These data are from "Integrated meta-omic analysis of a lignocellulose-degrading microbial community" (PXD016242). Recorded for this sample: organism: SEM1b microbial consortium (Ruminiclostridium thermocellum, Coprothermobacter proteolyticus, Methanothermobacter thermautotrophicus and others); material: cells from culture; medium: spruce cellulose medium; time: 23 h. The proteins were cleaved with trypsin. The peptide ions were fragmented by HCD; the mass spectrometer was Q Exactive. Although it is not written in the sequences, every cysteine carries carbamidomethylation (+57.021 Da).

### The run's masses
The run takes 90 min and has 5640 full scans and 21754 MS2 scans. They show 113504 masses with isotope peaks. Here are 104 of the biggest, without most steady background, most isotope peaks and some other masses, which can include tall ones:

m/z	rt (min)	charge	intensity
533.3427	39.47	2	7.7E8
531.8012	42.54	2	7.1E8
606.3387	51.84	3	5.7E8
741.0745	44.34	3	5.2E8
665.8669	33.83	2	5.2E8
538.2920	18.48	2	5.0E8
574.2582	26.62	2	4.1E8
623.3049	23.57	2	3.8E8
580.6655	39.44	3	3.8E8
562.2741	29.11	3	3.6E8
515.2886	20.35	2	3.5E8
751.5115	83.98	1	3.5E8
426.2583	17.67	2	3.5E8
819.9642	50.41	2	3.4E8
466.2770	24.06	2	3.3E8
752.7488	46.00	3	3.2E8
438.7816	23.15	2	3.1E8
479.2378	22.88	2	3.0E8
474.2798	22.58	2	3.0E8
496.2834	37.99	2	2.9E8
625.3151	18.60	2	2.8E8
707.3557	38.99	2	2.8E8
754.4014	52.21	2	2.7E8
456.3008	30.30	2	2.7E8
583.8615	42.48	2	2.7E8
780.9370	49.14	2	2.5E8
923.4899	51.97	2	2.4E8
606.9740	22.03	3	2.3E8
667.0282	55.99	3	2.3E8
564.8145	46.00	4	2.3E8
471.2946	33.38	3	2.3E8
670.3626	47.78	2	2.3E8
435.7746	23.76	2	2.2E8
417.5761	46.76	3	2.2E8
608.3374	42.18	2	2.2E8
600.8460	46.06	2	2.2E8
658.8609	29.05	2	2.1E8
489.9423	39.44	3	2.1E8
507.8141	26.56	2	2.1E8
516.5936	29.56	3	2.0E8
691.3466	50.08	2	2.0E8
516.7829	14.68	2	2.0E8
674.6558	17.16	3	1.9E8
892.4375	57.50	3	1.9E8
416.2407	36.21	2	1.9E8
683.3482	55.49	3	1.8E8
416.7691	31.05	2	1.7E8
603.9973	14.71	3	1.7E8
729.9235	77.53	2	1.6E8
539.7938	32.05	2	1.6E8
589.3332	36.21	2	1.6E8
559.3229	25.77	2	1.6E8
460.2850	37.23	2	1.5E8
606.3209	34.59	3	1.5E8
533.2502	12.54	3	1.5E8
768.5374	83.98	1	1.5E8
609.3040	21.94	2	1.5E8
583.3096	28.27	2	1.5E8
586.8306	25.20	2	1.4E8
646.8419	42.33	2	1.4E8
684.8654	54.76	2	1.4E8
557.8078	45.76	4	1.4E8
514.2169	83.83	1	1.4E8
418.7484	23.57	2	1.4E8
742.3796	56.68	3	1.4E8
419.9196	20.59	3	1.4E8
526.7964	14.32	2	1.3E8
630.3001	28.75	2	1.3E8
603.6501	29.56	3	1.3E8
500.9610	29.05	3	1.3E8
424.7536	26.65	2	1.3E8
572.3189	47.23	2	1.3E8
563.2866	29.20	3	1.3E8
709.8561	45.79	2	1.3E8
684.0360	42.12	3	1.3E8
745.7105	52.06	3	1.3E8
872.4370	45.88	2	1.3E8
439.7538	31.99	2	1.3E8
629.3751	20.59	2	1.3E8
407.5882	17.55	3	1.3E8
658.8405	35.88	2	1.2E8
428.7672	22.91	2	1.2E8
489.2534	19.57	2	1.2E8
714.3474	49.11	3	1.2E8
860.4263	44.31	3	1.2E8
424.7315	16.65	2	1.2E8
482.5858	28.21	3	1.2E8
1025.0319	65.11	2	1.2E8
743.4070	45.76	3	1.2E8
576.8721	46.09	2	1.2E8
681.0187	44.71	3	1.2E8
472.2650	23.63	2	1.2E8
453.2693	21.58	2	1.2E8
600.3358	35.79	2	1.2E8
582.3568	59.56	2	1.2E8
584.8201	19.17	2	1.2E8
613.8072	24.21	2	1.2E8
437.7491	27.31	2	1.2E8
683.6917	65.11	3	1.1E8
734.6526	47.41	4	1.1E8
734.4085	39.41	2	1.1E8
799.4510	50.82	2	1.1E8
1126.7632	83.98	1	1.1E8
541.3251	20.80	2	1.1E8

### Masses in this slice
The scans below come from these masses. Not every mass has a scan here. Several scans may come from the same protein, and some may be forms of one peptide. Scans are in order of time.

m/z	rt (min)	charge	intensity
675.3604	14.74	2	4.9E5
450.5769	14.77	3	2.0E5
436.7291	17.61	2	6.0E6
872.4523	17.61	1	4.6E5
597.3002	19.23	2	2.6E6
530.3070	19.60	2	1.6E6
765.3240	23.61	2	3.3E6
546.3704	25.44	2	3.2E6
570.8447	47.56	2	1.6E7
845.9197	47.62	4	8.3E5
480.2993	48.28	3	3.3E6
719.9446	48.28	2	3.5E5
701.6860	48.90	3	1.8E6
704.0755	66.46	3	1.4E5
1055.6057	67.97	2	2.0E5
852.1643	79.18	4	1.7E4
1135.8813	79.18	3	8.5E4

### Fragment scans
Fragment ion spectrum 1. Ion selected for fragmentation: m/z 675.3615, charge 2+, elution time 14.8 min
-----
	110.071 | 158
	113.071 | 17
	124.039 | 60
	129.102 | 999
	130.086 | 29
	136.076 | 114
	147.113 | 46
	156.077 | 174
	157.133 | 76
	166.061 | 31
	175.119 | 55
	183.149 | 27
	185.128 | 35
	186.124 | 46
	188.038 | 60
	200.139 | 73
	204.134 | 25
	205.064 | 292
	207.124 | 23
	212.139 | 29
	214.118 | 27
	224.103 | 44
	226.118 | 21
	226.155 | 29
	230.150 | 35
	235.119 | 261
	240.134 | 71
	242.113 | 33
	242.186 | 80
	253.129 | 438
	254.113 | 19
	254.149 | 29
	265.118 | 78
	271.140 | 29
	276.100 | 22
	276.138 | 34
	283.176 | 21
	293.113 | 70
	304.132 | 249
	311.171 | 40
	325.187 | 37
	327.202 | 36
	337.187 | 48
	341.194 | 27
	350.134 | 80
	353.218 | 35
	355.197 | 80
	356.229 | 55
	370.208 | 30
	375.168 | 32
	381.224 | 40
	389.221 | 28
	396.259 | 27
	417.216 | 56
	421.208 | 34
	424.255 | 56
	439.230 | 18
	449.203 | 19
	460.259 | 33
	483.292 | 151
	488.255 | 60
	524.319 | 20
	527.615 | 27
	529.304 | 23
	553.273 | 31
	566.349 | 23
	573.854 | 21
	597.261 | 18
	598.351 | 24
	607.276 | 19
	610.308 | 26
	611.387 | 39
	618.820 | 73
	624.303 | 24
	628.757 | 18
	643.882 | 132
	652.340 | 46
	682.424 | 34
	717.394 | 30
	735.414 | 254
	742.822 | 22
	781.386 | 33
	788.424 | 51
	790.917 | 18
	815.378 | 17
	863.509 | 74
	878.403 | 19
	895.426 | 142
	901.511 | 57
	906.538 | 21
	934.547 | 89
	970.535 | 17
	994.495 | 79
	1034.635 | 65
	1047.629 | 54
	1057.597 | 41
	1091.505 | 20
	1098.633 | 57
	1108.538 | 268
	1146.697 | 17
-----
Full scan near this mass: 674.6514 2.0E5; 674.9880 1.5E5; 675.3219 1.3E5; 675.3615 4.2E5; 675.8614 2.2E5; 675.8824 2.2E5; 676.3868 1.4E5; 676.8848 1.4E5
Peak labels: y_1-H2O (129.102), immonium Y (136.076), b_3 (350.134), a_2 (265.118), y_2-H2O (200.139), b_2 (293.113), y_9 (901.511), y_8 (788.424), y_1 (147.113), y_11 (1057.597), a_4 (421.208), y_7 (717.394), y_1-NH3 (130.086), y_11²⁺ (529.304), b_4 (449.203)
Proposed sequence: YEGVIANKADAAK, 90%
Protein: Diaminopimelate decarboxylase (lysA, A3DD89, Acetivibrio thermocellus)

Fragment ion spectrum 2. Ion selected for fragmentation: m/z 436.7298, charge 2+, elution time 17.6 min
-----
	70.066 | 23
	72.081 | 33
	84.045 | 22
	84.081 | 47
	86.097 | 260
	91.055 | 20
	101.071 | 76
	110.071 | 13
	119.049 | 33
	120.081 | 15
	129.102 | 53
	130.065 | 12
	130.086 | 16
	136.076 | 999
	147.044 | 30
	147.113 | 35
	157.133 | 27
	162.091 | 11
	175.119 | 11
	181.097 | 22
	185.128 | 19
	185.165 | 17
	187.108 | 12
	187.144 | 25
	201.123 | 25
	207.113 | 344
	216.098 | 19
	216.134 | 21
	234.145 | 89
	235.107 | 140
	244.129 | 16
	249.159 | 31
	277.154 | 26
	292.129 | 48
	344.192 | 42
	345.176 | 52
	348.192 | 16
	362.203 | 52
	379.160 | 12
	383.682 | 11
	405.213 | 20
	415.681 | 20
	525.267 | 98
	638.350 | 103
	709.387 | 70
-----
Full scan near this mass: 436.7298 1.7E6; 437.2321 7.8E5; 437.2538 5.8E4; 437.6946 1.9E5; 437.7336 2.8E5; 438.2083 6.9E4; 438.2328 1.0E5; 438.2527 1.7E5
Peak labels: immonium Y (136.076), a_2 (207.113), immonium L/I (86.097), b_2 (235.107), y_5 (638.350), y_4 (525.267), y_2 (234.145), immonium Q (101.071), y_6 (709.387), y_1-H2O (129.102), y_3-NH3 (345.176), y_3 (362.203), internal YQ (292.129), immonium K-NH3 (84.081), y_3-H2O (344.192), y_1 (147.113), internal LY-CO (249.159), internal AL-CO (157.133), internal LY (277.154), immonium Q-NH3 (84.045), y_2-H2O (216.134), internal LYQ (405.213), internal QS (216.098), internal AL (185.128), y_1-NH3 (130.086), b_3 (348.192), internal YQS (379.160)
Proposed sequence: YALYQSK, 99%
Protein: Diaminopimelate decarboxylase (lysA, A3DD89, Acetivibrio thermocellus)

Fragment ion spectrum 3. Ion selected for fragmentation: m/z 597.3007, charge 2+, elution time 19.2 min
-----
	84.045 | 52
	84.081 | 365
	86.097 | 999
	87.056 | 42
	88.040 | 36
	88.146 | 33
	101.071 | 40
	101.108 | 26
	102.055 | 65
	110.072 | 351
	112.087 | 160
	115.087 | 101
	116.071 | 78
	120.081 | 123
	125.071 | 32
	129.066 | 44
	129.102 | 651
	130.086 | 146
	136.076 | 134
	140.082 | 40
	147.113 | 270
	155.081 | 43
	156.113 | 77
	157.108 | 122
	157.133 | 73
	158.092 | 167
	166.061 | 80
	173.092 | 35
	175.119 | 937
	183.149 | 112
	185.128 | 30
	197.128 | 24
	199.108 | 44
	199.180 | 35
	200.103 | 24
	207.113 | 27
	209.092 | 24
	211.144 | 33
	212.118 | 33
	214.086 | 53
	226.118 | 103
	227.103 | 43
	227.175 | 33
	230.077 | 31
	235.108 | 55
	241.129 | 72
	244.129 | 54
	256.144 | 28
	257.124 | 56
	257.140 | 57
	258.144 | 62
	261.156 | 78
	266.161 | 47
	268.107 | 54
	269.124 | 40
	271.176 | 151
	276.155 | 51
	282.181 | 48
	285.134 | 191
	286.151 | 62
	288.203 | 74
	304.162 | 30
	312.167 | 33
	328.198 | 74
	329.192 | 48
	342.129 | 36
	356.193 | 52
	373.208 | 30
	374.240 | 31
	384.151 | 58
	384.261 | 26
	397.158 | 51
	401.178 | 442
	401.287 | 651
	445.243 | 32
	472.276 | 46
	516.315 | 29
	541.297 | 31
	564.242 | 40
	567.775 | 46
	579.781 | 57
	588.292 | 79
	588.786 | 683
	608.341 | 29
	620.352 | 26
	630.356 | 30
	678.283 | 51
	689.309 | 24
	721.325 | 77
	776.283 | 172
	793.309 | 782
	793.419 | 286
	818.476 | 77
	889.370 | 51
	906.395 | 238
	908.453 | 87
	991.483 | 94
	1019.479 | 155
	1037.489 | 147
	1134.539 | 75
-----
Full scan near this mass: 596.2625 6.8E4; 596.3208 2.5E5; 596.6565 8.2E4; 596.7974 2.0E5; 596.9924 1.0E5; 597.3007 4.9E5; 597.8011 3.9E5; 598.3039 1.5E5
Peak labels: immonium L/I (86.097), y_1 (175.119), b_6 (793.309), prec-NH3²⁺ (588.786), y_3 (401.287), b_3 (401.178), y_6 (793.419), b_7 (906.395), b_6-NH3 (776.283), y_1-NH3 (158.092), immonium R-NH3 (112.087), b_8 (1019.479), y_2-NH3 (271.176), y_8 (1037.489), immonium Y (136.076), y_1-H2O (157.108), a_8 (991.483), y_7 (908.453), prec-H2O²⁺ (588.292), y_2 (288.203), immonium E (102.055), b_2 (286.151), b_3-NH3 (384.151), immonium E-H2O (84.045), b_5 (678.283), b_6²⁺ (397.158), b_7-NH3 (889.370), immonium N (87.056), b_4 (564.242), b_2-NH3 (269.124), immonium D (88.040), internal II-CO (199.180), internal II (227.175), internal ND (230.077), y_5 (630.356), y_4 (516.315), y_3-NH3 (384.261)
Proposed sequence: REDYNDIIR, 99%
Protein: Diaminopimelate decarboxylase (lysA, A3DD89, Acetivibrio thermocellus)

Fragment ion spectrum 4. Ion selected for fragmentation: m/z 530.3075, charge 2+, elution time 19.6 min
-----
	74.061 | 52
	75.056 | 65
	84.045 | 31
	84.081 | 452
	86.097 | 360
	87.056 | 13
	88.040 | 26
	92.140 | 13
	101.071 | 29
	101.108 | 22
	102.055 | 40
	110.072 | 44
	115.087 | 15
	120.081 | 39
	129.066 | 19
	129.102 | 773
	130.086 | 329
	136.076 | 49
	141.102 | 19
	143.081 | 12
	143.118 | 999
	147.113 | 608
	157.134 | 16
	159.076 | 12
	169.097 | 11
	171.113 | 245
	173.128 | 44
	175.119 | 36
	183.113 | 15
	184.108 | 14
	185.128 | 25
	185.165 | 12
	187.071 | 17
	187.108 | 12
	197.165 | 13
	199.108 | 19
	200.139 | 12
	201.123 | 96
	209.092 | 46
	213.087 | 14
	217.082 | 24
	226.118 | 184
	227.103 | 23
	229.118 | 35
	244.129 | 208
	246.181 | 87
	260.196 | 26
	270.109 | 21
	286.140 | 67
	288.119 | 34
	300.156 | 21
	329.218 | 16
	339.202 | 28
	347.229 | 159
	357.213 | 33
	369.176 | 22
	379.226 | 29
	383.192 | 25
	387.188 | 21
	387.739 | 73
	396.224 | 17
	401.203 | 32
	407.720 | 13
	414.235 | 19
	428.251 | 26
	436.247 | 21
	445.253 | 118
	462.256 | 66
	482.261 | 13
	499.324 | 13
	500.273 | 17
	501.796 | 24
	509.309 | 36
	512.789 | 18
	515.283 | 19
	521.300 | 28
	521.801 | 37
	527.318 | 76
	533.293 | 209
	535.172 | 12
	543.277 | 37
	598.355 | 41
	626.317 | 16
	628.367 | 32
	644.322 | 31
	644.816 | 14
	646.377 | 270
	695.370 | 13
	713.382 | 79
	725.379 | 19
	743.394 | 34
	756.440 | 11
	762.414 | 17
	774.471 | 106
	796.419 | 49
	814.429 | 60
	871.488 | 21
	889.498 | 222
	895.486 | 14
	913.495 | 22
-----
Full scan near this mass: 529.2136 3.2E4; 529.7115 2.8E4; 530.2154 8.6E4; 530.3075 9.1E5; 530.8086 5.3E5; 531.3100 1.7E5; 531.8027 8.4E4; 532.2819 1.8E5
Peak labels: a_2 (143.118), y_1-H2O (129.102), y_1 (147.113), immonium K-NH3 (84.081), immonium L/I (86.097), y_1-NH3 (130.086), y_6 (646.377), b_2 (171.113), y_8 (889.498), y_5 (533.293), internal DK (244.129), y_3 (347.229), y_8²⁺ (445.253), y_7 (774.471), internal TV (201.123), y_2 (246.181), b_7 (713.382), b_5 (527.318), y_7²⁺ (387.739), b_3 (286.140), y_4 (462.256), b_8 (814.429), immonium T (74.061), b_8-H2O (796.419), internal TV-CO (173.128), b_6 (598.355), b_5-H2O (509.309), internal ID (229.118), internal ADT (288.119), internal IDK (357.213), y_6-H2O (628.367), internal LADT (401.203), y_7-NH3²⁺ (379.226), prec-H2O²⁺ (521.300), internal DKLA (428.251), immonium D (88.040), internal LA (185.128), internal DT (217.082), y_9²⁺ (501.796), b_9 (913.495), immonium K (101.108), internal ADT-H2O (270.109), internal ADTV (387.188), y_8-H2O (871.488), y_8-H2O²⁺ (436.247), internal LAD (300.156), y_5-H2O (515.283), b_4 (414.235), internal AD (187.071), b_4-H2O (396.224), internal LA-CO (157.134), y_3-H2O (329.218), internal TV-H2O (183.113), b_9-H2O (895.486), a_5 (499.324), b_8²⁺ (407.720), b_7-H2O (695.370), internal AD-CO (159.076)
Proposed sequence: GIDKLADTVK, 99%
Protein: Chaperonin GroEL (groEL, F4LUM5, Tepidanaerobacter acetatoxydans)

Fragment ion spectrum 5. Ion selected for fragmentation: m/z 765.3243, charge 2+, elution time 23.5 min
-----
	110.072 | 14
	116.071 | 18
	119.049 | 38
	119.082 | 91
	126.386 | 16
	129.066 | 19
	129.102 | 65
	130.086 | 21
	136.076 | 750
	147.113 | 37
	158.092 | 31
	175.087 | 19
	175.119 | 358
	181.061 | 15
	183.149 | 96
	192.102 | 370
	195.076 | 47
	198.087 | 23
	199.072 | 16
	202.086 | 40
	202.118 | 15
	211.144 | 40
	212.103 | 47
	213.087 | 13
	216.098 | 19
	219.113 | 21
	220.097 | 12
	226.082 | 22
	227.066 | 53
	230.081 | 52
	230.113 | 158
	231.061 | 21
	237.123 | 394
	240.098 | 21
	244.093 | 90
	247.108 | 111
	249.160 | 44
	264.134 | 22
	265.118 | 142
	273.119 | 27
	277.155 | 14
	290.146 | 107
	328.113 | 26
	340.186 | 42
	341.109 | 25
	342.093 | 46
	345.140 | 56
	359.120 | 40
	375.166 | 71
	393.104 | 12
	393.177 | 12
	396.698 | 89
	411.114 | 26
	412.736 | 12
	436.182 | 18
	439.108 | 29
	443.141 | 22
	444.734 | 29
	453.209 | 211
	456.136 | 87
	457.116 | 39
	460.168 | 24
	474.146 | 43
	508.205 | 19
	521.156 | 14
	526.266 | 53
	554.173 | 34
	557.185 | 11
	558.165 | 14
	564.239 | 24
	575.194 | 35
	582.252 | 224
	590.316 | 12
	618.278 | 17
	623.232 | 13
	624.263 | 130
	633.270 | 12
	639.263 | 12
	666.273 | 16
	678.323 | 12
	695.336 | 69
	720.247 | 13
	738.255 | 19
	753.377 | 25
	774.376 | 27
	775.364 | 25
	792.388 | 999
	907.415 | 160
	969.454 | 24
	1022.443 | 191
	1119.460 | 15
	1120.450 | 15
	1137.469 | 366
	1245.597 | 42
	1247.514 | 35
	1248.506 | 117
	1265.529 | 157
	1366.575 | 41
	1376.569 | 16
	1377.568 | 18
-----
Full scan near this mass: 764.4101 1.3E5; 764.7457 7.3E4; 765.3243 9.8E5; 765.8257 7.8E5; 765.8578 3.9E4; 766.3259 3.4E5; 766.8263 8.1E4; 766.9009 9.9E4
Peak labels: y_6 (792.388), immonium Y (136.076), a_2 (237.123), y_9 (1137.469), y_1 (175.119), y_4 (582.252), y_3 (453.209), y_8 (1022.443), y_7 (907.415), internal TQ (230.113), y_10 (1265.529), b_2 (265.118), y_10-H2O²⁺ (624.263), y_10-NH3 (1248.506), b_2-H2O (247.108), y_2 (290.146), internal PI-CO (183.149), internal QD (244.093), y_6²⁺ (396.698), b_3-H2O (375.166), y_5 (695.336), internal TQD (345.140), internal TQ-H2O (212.103), internal QDDD (474.146), internal PIE (340.186), y_11 (1366.575), internal PI (211.144), internal QDD (359.120), y_10-H2O (1247.514), y_1-NH3 (158.092), y_6-H2O (774.376), y_2-NH3 (273.119), internal DDP (328.113), y_6-NH3 (775.364), internal TQDD (460.168), y_4-H2O (564.239), internal DDDP (443.141), internal DD (231.061), b_4 (508.205), internal QD-CO (216.098), b_6 (738.255), y_3-NH3 (436.182), internal PIEYD (618.278), y_9-NH3 (1120.450), y_9-H2O (1119.460), internal TQ-CO (202.118), b_6-H2O (720.247), internal DP (213.087), b_5 (623.232), b_3 (393.177), y_10²⁺ (633.270)
Proposed sequence: YTQDDDPIEYDR, 99%
Protein: Diaminopimelate decarboxylase (lysA, A3DD89, Acetivibrio thermocellus)

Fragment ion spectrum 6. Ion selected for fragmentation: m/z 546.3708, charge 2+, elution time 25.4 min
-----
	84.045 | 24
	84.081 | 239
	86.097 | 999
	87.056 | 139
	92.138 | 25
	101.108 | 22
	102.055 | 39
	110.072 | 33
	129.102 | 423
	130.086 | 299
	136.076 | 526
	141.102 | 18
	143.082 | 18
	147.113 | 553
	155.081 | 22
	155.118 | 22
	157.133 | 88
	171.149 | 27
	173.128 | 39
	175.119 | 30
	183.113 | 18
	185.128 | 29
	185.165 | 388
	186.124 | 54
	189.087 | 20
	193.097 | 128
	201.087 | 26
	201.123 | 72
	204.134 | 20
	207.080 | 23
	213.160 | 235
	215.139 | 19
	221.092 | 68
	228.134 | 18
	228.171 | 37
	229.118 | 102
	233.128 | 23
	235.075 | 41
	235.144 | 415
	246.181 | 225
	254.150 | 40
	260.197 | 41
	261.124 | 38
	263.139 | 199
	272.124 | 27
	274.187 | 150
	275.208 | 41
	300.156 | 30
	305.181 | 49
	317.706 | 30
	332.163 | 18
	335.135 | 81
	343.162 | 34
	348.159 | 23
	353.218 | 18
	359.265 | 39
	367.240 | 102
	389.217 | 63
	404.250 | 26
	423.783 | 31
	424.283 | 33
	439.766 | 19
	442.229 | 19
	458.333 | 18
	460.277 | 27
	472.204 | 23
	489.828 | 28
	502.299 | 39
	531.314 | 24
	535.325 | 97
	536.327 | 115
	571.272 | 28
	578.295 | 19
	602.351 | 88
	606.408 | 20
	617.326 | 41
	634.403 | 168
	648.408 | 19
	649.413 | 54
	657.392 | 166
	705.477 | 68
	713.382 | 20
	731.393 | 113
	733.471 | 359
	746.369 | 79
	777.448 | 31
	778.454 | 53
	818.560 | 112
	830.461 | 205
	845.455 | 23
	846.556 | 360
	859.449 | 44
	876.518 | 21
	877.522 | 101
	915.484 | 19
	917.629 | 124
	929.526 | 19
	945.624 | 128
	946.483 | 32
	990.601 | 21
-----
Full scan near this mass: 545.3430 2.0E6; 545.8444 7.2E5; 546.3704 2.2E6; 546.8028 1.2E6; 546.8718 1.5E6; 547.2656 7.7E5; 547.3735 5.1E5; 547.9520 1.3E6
Peak labels: immonium L/I (86.097), y_1 (147.113), y_1-H2O (129.102), b_8 (846.556), b_7 (733.471), y_1-NH3 (130.086), immonium K-NH3 (84.081), y_2 (246.181), b_6 (634.403), b_9 (945.624), a_9 (917.629), a_8 (818.560), a_7 (705.477), y_3 (359.265), y_2-H2O (228.171), b_8²⁺ isotope (424.283), b_8²⁺ (423.783), b_6²⁺ (317.706), y_9²⁺ (489.828), immonium K (101.108), a_6 (606.408), y_4 (458.333)
Proposed sequence: IPRPAVVLVK, 99%
Protein: Diaminopimelate decarboxylase (lysA, A3DD89, Acetivibrio thermocellus)
Probable co-eluting peptide: VLVEIPYKK, charge 2, m/z 544.84; its peaks: b_2 (213.160), y_2 (275.208), y_4 (535.325), y_5 (648.408), y_6 (777.448), y_7 (876.518)

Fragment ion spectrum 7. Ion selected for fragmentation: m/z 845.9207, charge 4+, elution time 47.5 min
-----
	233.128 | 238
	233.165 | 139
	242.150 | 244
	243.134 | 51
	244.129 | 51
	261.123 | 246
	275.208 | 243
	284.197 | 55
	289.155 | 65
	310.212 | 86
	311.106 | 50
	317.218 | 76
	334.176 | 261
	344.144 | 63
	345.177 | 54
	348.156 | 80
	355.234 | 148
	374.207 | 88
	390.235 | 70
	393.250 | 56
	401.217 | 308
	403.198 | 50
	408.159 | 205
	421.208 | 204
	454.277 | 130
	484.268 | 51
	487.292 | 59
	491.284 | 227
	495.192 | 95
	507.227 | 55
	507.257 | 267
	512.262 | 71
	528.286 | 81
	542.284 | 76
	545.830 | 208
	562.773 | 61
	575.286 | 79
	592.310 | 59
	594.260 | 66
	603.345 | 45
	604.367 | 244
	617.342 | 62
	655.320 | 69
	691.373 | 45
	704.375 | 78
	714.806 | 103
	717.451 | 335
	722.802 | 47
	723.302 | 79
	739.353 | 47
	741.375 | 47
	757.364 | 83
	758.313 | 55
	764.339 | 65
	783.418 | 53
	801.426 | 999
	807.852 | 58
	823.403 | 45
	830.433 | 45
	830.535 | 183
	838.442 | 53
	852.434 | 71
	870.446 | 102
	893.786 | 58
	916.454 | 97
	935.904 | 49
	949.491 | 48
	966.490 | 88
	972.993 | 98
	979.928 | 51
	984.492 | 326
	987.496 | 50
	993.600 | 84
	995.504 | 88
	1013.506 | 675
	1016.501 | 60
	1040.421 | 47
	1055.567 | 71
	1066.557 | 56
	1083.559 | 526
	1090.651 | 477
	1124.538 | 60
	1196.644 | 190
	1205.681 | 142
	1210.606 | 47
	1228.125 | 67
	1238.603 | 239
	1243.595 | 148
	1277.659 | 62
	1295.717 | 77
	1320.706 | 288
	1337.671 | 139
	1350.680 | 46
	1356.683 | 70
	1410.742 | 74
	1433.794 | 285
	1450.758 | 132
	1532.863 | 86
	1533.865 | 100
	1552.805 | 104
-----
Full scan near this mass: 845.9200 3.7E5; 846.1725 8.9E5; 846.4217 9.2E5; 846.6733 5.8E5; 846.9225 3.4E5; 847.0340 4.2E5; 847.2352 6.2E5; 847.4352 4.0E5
Peak labels: y_9 (1090.651), y_6 (717.451), y_11 (1320.706), y_12 (1433.794), b_3 (334.176), y_5 (604.367), y_2 (275.208), y_4 (491.284), y_9²⁺ (545.830), internal PYM(ox) (408.159), b_4 (421.208), y_7 (830.535), y_10 (1205.681), y_13 isotope (1533.865), internal SPYM(ox) (495.192), internal PYI (374.207), y_13 (1532.863), y_8 (993.600), internal SPY (348.156), internal PYM(ox)VTD (723.302), y_3 (390.235), internal LDD (344.144), y_26³⁺ (1016.501), internal PYIL (487.292), internal AVL (284.197), internal PYM(ox)V (507.227), internal TDK (345.177), y_25³⁺ (987.496), b_4-H2O (403.198), y_23²⁺ (1350.680), y_10²⁺ (603.345)
Proposed sequence: GYISPYM(ox)VTDTEKM(ox)EAVLDDPYILITDKK, 99%
Protein: Chaperonin GroEL (groEL, F4LUM5, Tepidanaerobacter acetatoxydans)
Probable co-eluting peptide: IQLVGDDLFVTNTTR, charge 2, m/z 846.45; its peaks: b_2 (242.150), b_3 (355.234), y_5 (592.310), y_6 (691.373), b_7 (741.375), y_7 (838.442), y_9 (1066.557), y_11 (1238.603), y_12 (1337.671), y_13 (1450.758)

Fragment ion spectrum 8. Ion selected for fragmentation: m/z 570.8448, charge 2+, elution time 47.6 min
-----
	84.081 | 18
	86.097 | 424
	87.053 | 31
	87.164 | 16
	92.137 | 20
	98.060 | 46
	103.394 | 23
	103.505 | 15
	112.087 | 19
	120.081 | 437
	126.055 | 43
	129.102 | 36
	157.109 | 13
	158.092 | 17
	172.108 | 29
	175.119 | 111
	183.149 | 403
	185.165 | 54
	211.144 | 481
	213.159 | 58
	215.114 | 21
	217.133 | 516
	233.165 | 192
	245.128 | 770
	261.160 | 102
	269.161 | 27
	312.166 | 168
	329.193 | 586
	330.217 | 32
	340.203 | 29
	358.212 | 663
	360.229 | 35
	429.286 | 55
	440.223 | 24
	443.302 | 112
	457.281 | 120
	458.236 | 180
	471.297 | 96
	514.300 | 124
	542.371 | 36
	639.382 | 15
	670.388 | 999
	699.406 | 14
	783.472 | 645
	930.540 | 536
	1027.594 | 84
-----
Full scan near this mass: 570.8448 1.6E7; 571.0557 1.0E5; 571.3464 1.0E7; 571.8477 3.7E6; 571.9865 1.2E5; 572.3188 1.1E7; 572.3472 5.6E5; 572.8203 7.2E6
Peak labels: y_6 (670.388), internal PF (245.128), b_3 (358.212), y_7 (783.472), y_3 (329.193), y_8 (930.540), internal PF-CO (217.133), b_2 (211.144), immonium F (120.081), immonium L/I (86.097), a_2 (183.149), internal FI-CO (233.165), y_4 (458.236), y_3-NH3 (312.166), y_9²⁺ (514.300), internal PFIV (457.281), a_4 (443.302), y_1 (175.119), internal FI (261.160), b_4 (471.297), y_9 (1027.594), internal IV (213.159), internal IV-CO (185.165), internal FIV (360.229), a_3 (330.217), b_3-H2O (340.203), y_4-H2O (440.223), y_2-NH3 (215.114), immonium R-NH3 (112.087), y_1-NH3 (158.092), internal PFIVIE (699.406), y_1-H2O (157.109)
Proposed sequence: LPFIVIEPGR, 99%
Protein: Diaminopimelate decarboxylase (lysA, A3DD89, Acetivibrio thermocellus)

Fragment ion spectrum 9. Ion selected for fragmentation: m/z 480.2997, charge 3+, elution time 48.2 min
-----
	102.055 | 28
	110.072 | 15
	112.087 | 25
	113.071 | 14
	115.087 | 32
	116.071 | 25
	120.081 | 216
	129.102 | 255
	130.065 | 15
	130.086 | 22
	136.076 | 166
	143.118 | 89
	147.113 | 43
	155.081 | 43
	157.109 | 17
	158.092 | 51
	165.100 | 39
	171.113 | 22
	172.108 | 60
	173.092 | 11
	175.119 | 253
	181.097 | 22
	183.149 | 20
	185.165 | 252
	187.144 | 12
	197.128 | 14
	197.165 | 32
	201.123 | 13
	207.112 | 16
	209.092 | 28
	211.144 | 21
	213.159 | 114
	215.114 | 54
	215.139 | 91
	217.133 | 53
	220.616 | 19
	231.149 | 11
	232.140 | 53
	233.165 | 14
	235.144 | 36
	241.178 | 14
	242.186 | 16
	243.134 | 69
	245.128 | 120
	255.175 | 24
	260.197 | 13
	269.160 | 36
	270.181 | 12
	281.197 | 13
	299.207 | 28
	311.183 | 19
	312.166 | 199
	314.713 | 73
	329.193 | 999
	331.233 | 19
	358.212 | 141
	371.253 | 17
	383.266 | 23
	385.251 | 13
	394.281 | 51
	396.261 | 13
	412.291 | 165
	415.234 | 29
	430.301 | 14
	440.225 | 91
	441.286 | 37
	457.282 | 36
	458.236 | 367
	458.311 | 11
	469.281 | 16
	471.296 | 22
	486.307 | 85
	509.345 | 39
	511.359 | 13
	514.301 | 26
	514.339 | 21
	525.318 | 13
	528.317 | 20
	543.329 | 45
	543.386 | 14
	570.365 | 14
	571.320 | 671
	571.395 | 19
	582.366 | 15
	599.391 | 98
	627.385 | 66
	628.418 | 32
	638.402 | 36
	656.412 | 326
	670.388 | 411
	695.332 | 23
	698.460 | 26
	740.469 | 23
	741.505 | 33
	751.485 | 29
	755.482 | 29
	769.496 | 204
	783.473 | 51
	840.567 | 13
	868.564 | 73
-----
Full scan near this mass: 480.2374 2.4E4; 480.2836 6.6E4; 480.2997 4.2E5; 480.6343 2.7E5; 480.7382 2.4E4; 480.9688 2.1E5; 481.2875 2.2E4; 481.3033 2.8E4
Compared with scan 8, this peptide measures about 298.20 Da heavier. The peaks in common include scan 8's y_1, y_3, y_4, y_6, y_7 and y_9²⁺. Shifted by that mass: that scan's b_2 to 509.345 (b_5 here), b_3 to 656.412 (b_6 here), b_4 to 769.496 (b_7 here).
Peak labels: y_3 (329.193), y_5 (571.320), y_6 (670.388), y_4 (458.236), b_6 (656.412), y_1 (175.119), internal IV-CO (185.165), immonium F (120.081), b_7 (769.496), y_3-NH3 (312.166), b_4 (412.291), internal LPF (358.212), internal PF (245.128), internal IV (213.159), internal IE-CO (215.139), y_4-H2O (440.225), a_2 (143.118), internal KLPF (486.307), b_8 (868.564), internal IE (243.134), y_2-NH3 (215.114), y_2 (232.140), internal PF-CO (217.133), y_1-NH3 (158.092), y_7 (783.473), b_4-H2O (394.281), internal PG (155.081), b_5 (509.345), y_3²⁺ (165.100), internal PFIV (457.282), b_6-H2O (638.402), a_7 (741.505), a_6 (628.418), b_7-H2O (751.485), b_3 (299.207), immonium E (102.055), y_9²⁺ (514.301), immonium R-NH3 (112.087), b_5²⁺ (255.175), internal LPFI (471.296), b_2 (171.113), internal LP (211.144), internal LP-CO (183.149), y_4-H2O²⁺ (220.616), y_3-H2O (311.183), y_1-H2O (157.109), internal IK (242.186), internal PFIVI (570.365), b_3-H2O (281.197), a_8 (840.567), b_7²⁺ (385.251)
Proposed sequence: GIKLPFIVIEPGR, 99%
Protein: Diaminopimelate decarboxylase (lysA, A3DD89, Acetivibrio thermocellus)

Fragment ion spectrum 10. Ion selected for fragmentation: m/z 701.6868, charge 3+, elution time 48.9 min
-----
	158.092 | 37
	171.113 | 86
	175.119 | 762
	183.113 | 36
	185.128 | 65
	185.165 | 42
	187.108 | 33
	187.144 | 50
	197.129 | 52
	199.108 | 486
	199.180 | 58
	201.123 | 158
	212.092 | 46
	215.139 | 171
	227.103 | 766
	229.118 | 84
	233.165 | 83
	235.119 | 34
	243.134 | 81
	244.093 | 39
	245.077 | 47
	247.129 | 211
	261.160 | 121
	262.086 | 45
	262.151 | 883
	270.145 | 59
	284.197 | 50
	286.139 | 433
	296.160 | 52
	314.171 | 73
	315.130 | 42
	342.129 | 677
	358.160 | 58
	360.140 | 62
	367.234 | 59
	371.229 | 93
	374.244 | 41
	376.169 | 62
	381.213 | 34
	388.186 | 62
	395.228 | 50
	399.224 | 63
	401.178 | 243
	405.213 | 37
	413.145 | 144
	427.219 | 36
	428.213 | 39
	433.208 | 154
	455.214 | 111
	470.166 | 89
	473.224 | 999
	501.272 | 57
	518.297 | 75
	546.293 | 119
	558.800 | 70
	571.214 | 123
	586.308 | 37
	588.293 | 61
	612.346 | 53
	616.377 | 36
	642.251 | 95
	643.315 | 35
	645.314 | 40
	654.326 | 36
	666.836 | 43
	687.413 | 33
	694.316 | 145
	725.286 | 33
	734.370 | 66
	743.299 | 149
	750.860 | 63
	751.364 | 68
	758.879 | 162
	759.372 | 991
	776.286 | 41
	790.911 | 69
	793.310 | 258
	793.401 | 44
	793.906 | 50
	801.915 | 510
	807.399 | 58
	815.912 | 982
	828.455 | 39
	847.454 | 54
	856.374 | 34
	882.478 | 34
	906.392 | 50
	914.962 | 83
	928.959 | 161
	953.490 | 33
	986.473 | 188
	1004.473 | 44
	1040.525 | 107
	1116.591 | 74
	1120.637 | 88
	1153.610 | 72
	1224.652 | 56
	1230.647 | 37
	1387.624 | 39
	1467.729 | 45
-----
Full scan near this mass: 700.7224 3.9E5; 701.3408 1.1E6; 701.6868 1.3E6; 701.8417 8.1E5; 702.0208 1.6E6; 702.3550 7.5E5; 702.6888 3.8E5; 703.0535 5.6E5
Compared with scan 3, this peptide measures about 909.45 Da heavier. Shared peaks include that scan's b_3, b_6 and b_7.
Peak labels: y_4 (473.224), b_12²⁺ (759.372), b_13²⁺ (815.912), internal PED (342.129), b_6 (793.310), b_3 (401.178), y_2 (247.129), b_16²⁺ (986.473), b_15²⁺ (928.959), b_11-NH3²⁺ (694.316), y_4-H2O (455.214), y_2-H2O (229.118), b_12-NH3²⁺ isotope (751.364), b_12-NH3²⁺ (750.860), y_3 (376.169), b_9²⁺ (588.293), y_3-H2O (358.160), b_13-NH3²⁺ (807.399), b_7 (906.392), b_6-NH3 (776.286), b_10²⁺ (645.314), b_11-NH3 (1387.624), y_5 (586.308)
Proposed sequence: REDYNDIIRNDIIPEDL, 99%
Protein: Diaminopimelate decarboxylase (lysA, A3DD89, Acetivibrio thermocellus)

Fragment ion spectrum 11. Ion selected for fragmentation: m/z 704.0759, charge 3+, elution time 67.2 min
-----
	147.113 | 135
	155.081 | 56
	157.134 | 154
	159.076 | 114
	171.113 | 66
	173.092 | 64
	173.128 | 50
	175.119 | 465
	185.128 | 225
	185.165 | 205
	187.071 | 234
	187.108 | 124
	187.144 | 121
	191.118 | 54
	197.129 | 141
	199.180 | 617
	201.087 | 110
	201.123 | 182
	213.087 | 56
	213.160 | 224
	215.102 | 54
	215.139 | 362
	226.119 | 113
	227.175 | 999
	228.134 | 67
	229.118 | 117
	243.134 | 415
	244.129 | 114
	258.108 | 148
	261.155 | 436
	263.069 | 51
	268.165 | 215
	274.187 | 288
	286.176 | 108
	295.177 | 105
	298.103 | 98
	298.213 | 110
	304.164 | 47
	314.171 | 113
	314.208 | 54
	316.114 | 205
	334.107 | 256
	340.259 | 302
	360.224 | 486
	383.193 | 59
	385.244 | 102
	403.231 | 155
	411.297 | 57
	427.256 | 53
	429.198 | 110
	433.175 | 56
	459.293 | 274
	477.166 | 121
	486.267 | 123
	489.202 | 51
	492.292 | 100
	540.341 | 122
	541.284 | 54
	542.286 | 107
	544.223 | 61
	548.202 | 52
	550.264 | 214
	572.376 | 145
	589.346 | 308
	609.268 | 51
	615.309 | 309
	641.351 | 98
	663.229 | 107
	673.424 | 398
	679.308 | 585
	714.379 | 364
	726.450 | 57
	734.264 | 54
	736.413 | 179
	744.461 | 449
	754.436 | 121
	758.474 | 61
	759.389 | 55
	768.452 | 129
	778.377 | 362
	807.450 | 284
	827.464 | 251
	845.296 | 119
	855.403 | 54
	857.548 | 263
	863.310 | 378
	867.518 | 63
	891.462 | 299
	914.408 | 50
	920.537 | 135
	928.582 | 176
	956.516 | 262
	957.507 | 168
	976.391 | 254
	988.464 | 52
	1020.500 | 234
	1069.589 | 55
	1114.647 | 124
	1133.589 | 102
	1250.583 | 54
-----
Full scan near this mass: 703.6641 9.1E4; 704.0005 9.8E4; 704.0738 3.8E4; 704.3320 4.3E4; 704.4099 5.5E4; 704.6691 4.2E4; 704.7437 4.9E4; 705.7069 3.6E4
Peak labels: nothing assigned
Proposed sequence: no reliable match

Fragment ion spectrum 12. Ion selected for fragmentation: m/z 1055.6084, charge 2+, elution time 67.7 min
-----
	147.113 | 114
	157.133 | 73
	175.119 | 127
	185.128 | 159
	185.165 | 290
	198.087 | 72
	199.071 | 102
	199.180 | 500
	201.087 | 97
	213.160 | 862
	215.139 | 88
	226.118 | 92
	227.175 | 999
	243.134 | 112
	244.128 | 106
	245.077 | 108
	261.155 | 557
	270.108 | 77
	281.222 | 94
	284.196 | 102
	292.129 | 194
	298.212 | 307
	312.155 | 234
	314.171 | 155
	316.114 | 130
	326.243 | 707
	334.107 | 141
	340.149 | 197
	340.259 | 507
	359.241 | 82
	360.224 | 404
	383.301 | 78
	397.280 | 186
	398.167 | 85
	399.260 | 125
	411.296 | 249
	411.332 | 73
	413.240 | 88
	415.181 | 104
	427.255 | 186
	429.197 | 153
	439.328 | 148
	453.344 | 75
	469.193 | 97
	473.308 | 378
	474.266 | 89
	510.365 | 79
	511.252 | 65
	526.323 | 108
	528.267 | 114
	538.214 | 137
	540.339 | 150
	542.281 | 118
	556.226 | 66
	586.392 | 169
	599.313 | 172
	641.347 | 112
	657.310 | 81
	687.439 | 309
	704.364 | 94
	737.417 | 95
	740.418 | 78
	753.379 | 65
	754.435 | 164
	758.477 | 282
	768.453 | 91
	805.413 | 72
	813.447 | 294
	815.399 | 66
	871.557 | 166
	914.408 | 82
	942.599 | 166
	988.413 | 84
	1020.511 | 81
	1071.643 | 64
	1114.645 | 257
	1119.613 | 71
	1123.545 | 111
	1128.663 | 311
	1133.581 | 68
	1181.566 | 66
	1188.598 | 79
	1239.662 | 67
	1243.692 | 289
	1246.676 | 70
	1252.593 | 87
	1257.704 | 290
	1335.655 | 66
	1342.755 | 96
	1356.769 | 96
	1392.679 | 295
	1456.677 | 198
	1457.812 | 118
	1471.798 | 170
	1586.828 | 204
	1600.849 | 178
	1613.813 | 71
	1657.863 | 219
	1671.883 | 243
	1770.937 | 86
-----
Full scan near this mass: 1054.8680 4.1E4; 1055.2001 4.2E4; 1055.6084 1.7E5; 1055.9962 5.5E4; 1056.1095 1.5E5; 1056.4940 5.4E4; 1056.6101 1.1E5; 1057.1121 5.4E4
Peak labels: nothing assigned
Proposed sequence: no peptide assigned

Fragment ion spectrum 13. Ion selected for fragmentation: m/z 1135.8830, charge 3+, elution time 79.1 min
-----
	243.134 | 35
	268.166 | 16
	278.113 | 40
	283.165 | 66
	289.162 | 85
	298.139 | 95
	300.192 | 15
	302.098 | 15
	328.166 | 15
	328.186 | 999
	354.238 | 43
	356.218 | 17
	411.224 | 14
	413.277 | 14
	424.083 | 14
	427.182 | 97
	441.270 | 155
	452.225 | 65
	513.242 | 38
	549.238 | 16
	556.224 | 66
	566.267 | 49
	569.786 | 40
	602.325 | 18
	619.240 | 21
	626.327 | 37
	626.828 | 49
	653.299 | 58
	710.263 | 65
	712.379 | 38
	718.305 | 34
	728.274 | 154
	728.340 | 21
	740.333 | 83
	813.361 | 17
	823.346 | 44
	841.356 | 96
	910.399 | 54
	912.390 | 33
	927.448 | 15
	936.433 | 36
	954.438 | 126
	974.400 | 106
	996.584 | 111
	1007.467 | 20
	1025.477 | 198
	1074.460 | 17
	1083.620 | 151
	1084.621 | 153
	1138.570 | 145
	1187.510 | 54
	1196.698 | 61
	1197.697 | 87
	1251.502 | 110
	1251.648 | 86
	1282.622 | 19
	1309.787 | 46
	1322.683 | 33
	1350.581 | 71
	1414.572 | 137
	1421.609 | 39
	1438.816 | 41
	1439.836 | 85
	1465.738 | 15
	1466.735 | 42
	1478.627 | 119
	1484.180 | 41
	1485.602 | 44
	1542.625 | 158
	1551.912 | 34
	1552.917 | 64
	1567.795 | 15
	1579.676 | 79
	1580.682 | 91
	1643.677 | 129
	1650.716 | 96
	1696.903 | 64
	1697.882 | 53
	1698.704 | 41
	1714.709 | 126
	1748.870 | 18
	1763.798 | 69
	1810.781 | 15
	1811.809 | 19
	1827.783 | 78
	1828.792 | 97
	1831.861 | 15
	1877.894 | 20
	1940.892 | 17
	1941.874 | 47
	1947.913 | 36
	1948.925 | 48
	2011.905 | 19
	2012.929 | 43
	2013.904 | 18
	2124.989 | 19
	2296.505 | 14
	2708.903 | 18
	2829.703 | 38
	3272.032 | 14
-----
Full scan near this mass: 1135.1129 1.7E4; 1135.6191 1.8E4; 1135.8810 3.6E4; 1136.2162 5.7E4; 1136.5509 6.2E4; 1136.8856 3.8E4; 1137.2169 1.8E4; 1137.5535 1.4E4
Peak labels: b_3 (328.186), y_13 (1542.625), b_4 (441.270), y_11 (1414.572), y_14 (1643.677), y_15 (1714.709), y_13-CH4SO (1478.627), y_10 (1251.502), y_8 (974.400), internal PEAE (427.182), y_16 isotope (1828.792), y_15-CH4SO (1650.716), internal PEA (298.139), y_14-CH4SO isotope (1580.682), y_2 (289.162), y_6 (740.333), y_14-CH4SO (1579.676), y_16 (1827.783), y_16-CH4SO (1763.798), internal PEAEE (556.224), y_3 (452.225), y_5 (653.299), y_8-CH4SO (910.399), y_10-CH4SO (1187.510), y_4 (566.267), y_18-CH4SO isotope (1948.925), y_12 (1485.602), y_12-CH4SO (1421.609), y_18-CH4SO (1947.913), y_19 (2124.989), y_18 (2011.905), y_17 (1940.892), y_4-NH3 (549.238), a_3 (300.192), y_16-NH3 (1810.781), b_14 (1465.738), internal EGD (302.098), a_4 (413.277), internal LPEA (411.224)
Proposed sequence: DVLLPEAEEGDILAILATGAYNYSM(ox)SSNYNR, 99%
Protein: Diaminopimelate decarboxylase (lysA, A3DD89, Acetivibrio thermocellus)

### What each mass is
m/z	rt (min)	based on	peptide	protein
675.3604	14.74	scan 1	YEGVIANKADAAK	lysA
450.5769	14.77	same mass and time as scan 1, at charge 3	YEGVIANKADAAK	lysA
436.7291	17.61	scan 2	YALYQSK	lysA
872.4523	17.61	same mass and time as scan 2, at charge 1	YALYQSK	lysA
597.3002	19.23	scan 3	REDYNDIIR	lysA
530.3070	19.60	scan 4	GIDKLADTVK	groEL
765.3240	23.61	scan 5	YTQDDDPIEYDR	lysA
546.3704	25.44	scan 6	IPRPAVVLVK	lysA
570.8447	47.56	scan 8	LPFIVIEPGR	lysA
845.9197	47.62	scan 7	GYISPYM(ox)VTDTEKM(ox)EAVLDDPYILITDKK	groEL
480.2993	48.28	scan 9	GIKLPFIVIEPGR	lysA
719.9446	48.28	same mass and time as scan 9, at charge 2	GIKLPFIVIEPGR	lysA
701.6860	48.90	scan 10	REDYNDIIRNDIIPEDL	lysA
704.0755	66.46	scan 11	not assigned	-
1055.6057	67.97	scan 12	not assigned	-
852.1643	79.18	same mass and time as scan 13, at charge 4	DVLLPEAEEGDILAILATGAYNYSM(ox)SSNYNR	lysA
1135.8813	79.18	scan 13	DVLLPEAEEGDILAILATGAYNYSM(ox)SSNYNR	lysA

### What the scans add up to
- Scans 1, 2, 3, 5, 6, 8, 9, 10 and 13: 9 peptides of Diaminopimelate decarboxylase (lysA, A3DD89, Acetivibrio thermocellus). These scans cover residues 254-265, 282-294, 332-351, 371-411 and 421-437 of its 437 residues.
- Scans 4 and 7: 2 peptides of Chaperonin GroEL (groEL, F4LUM5, Tepidanaerobacter acetatoxydans). These scans cover residues 18-27 and 196-224 of its 538 residues.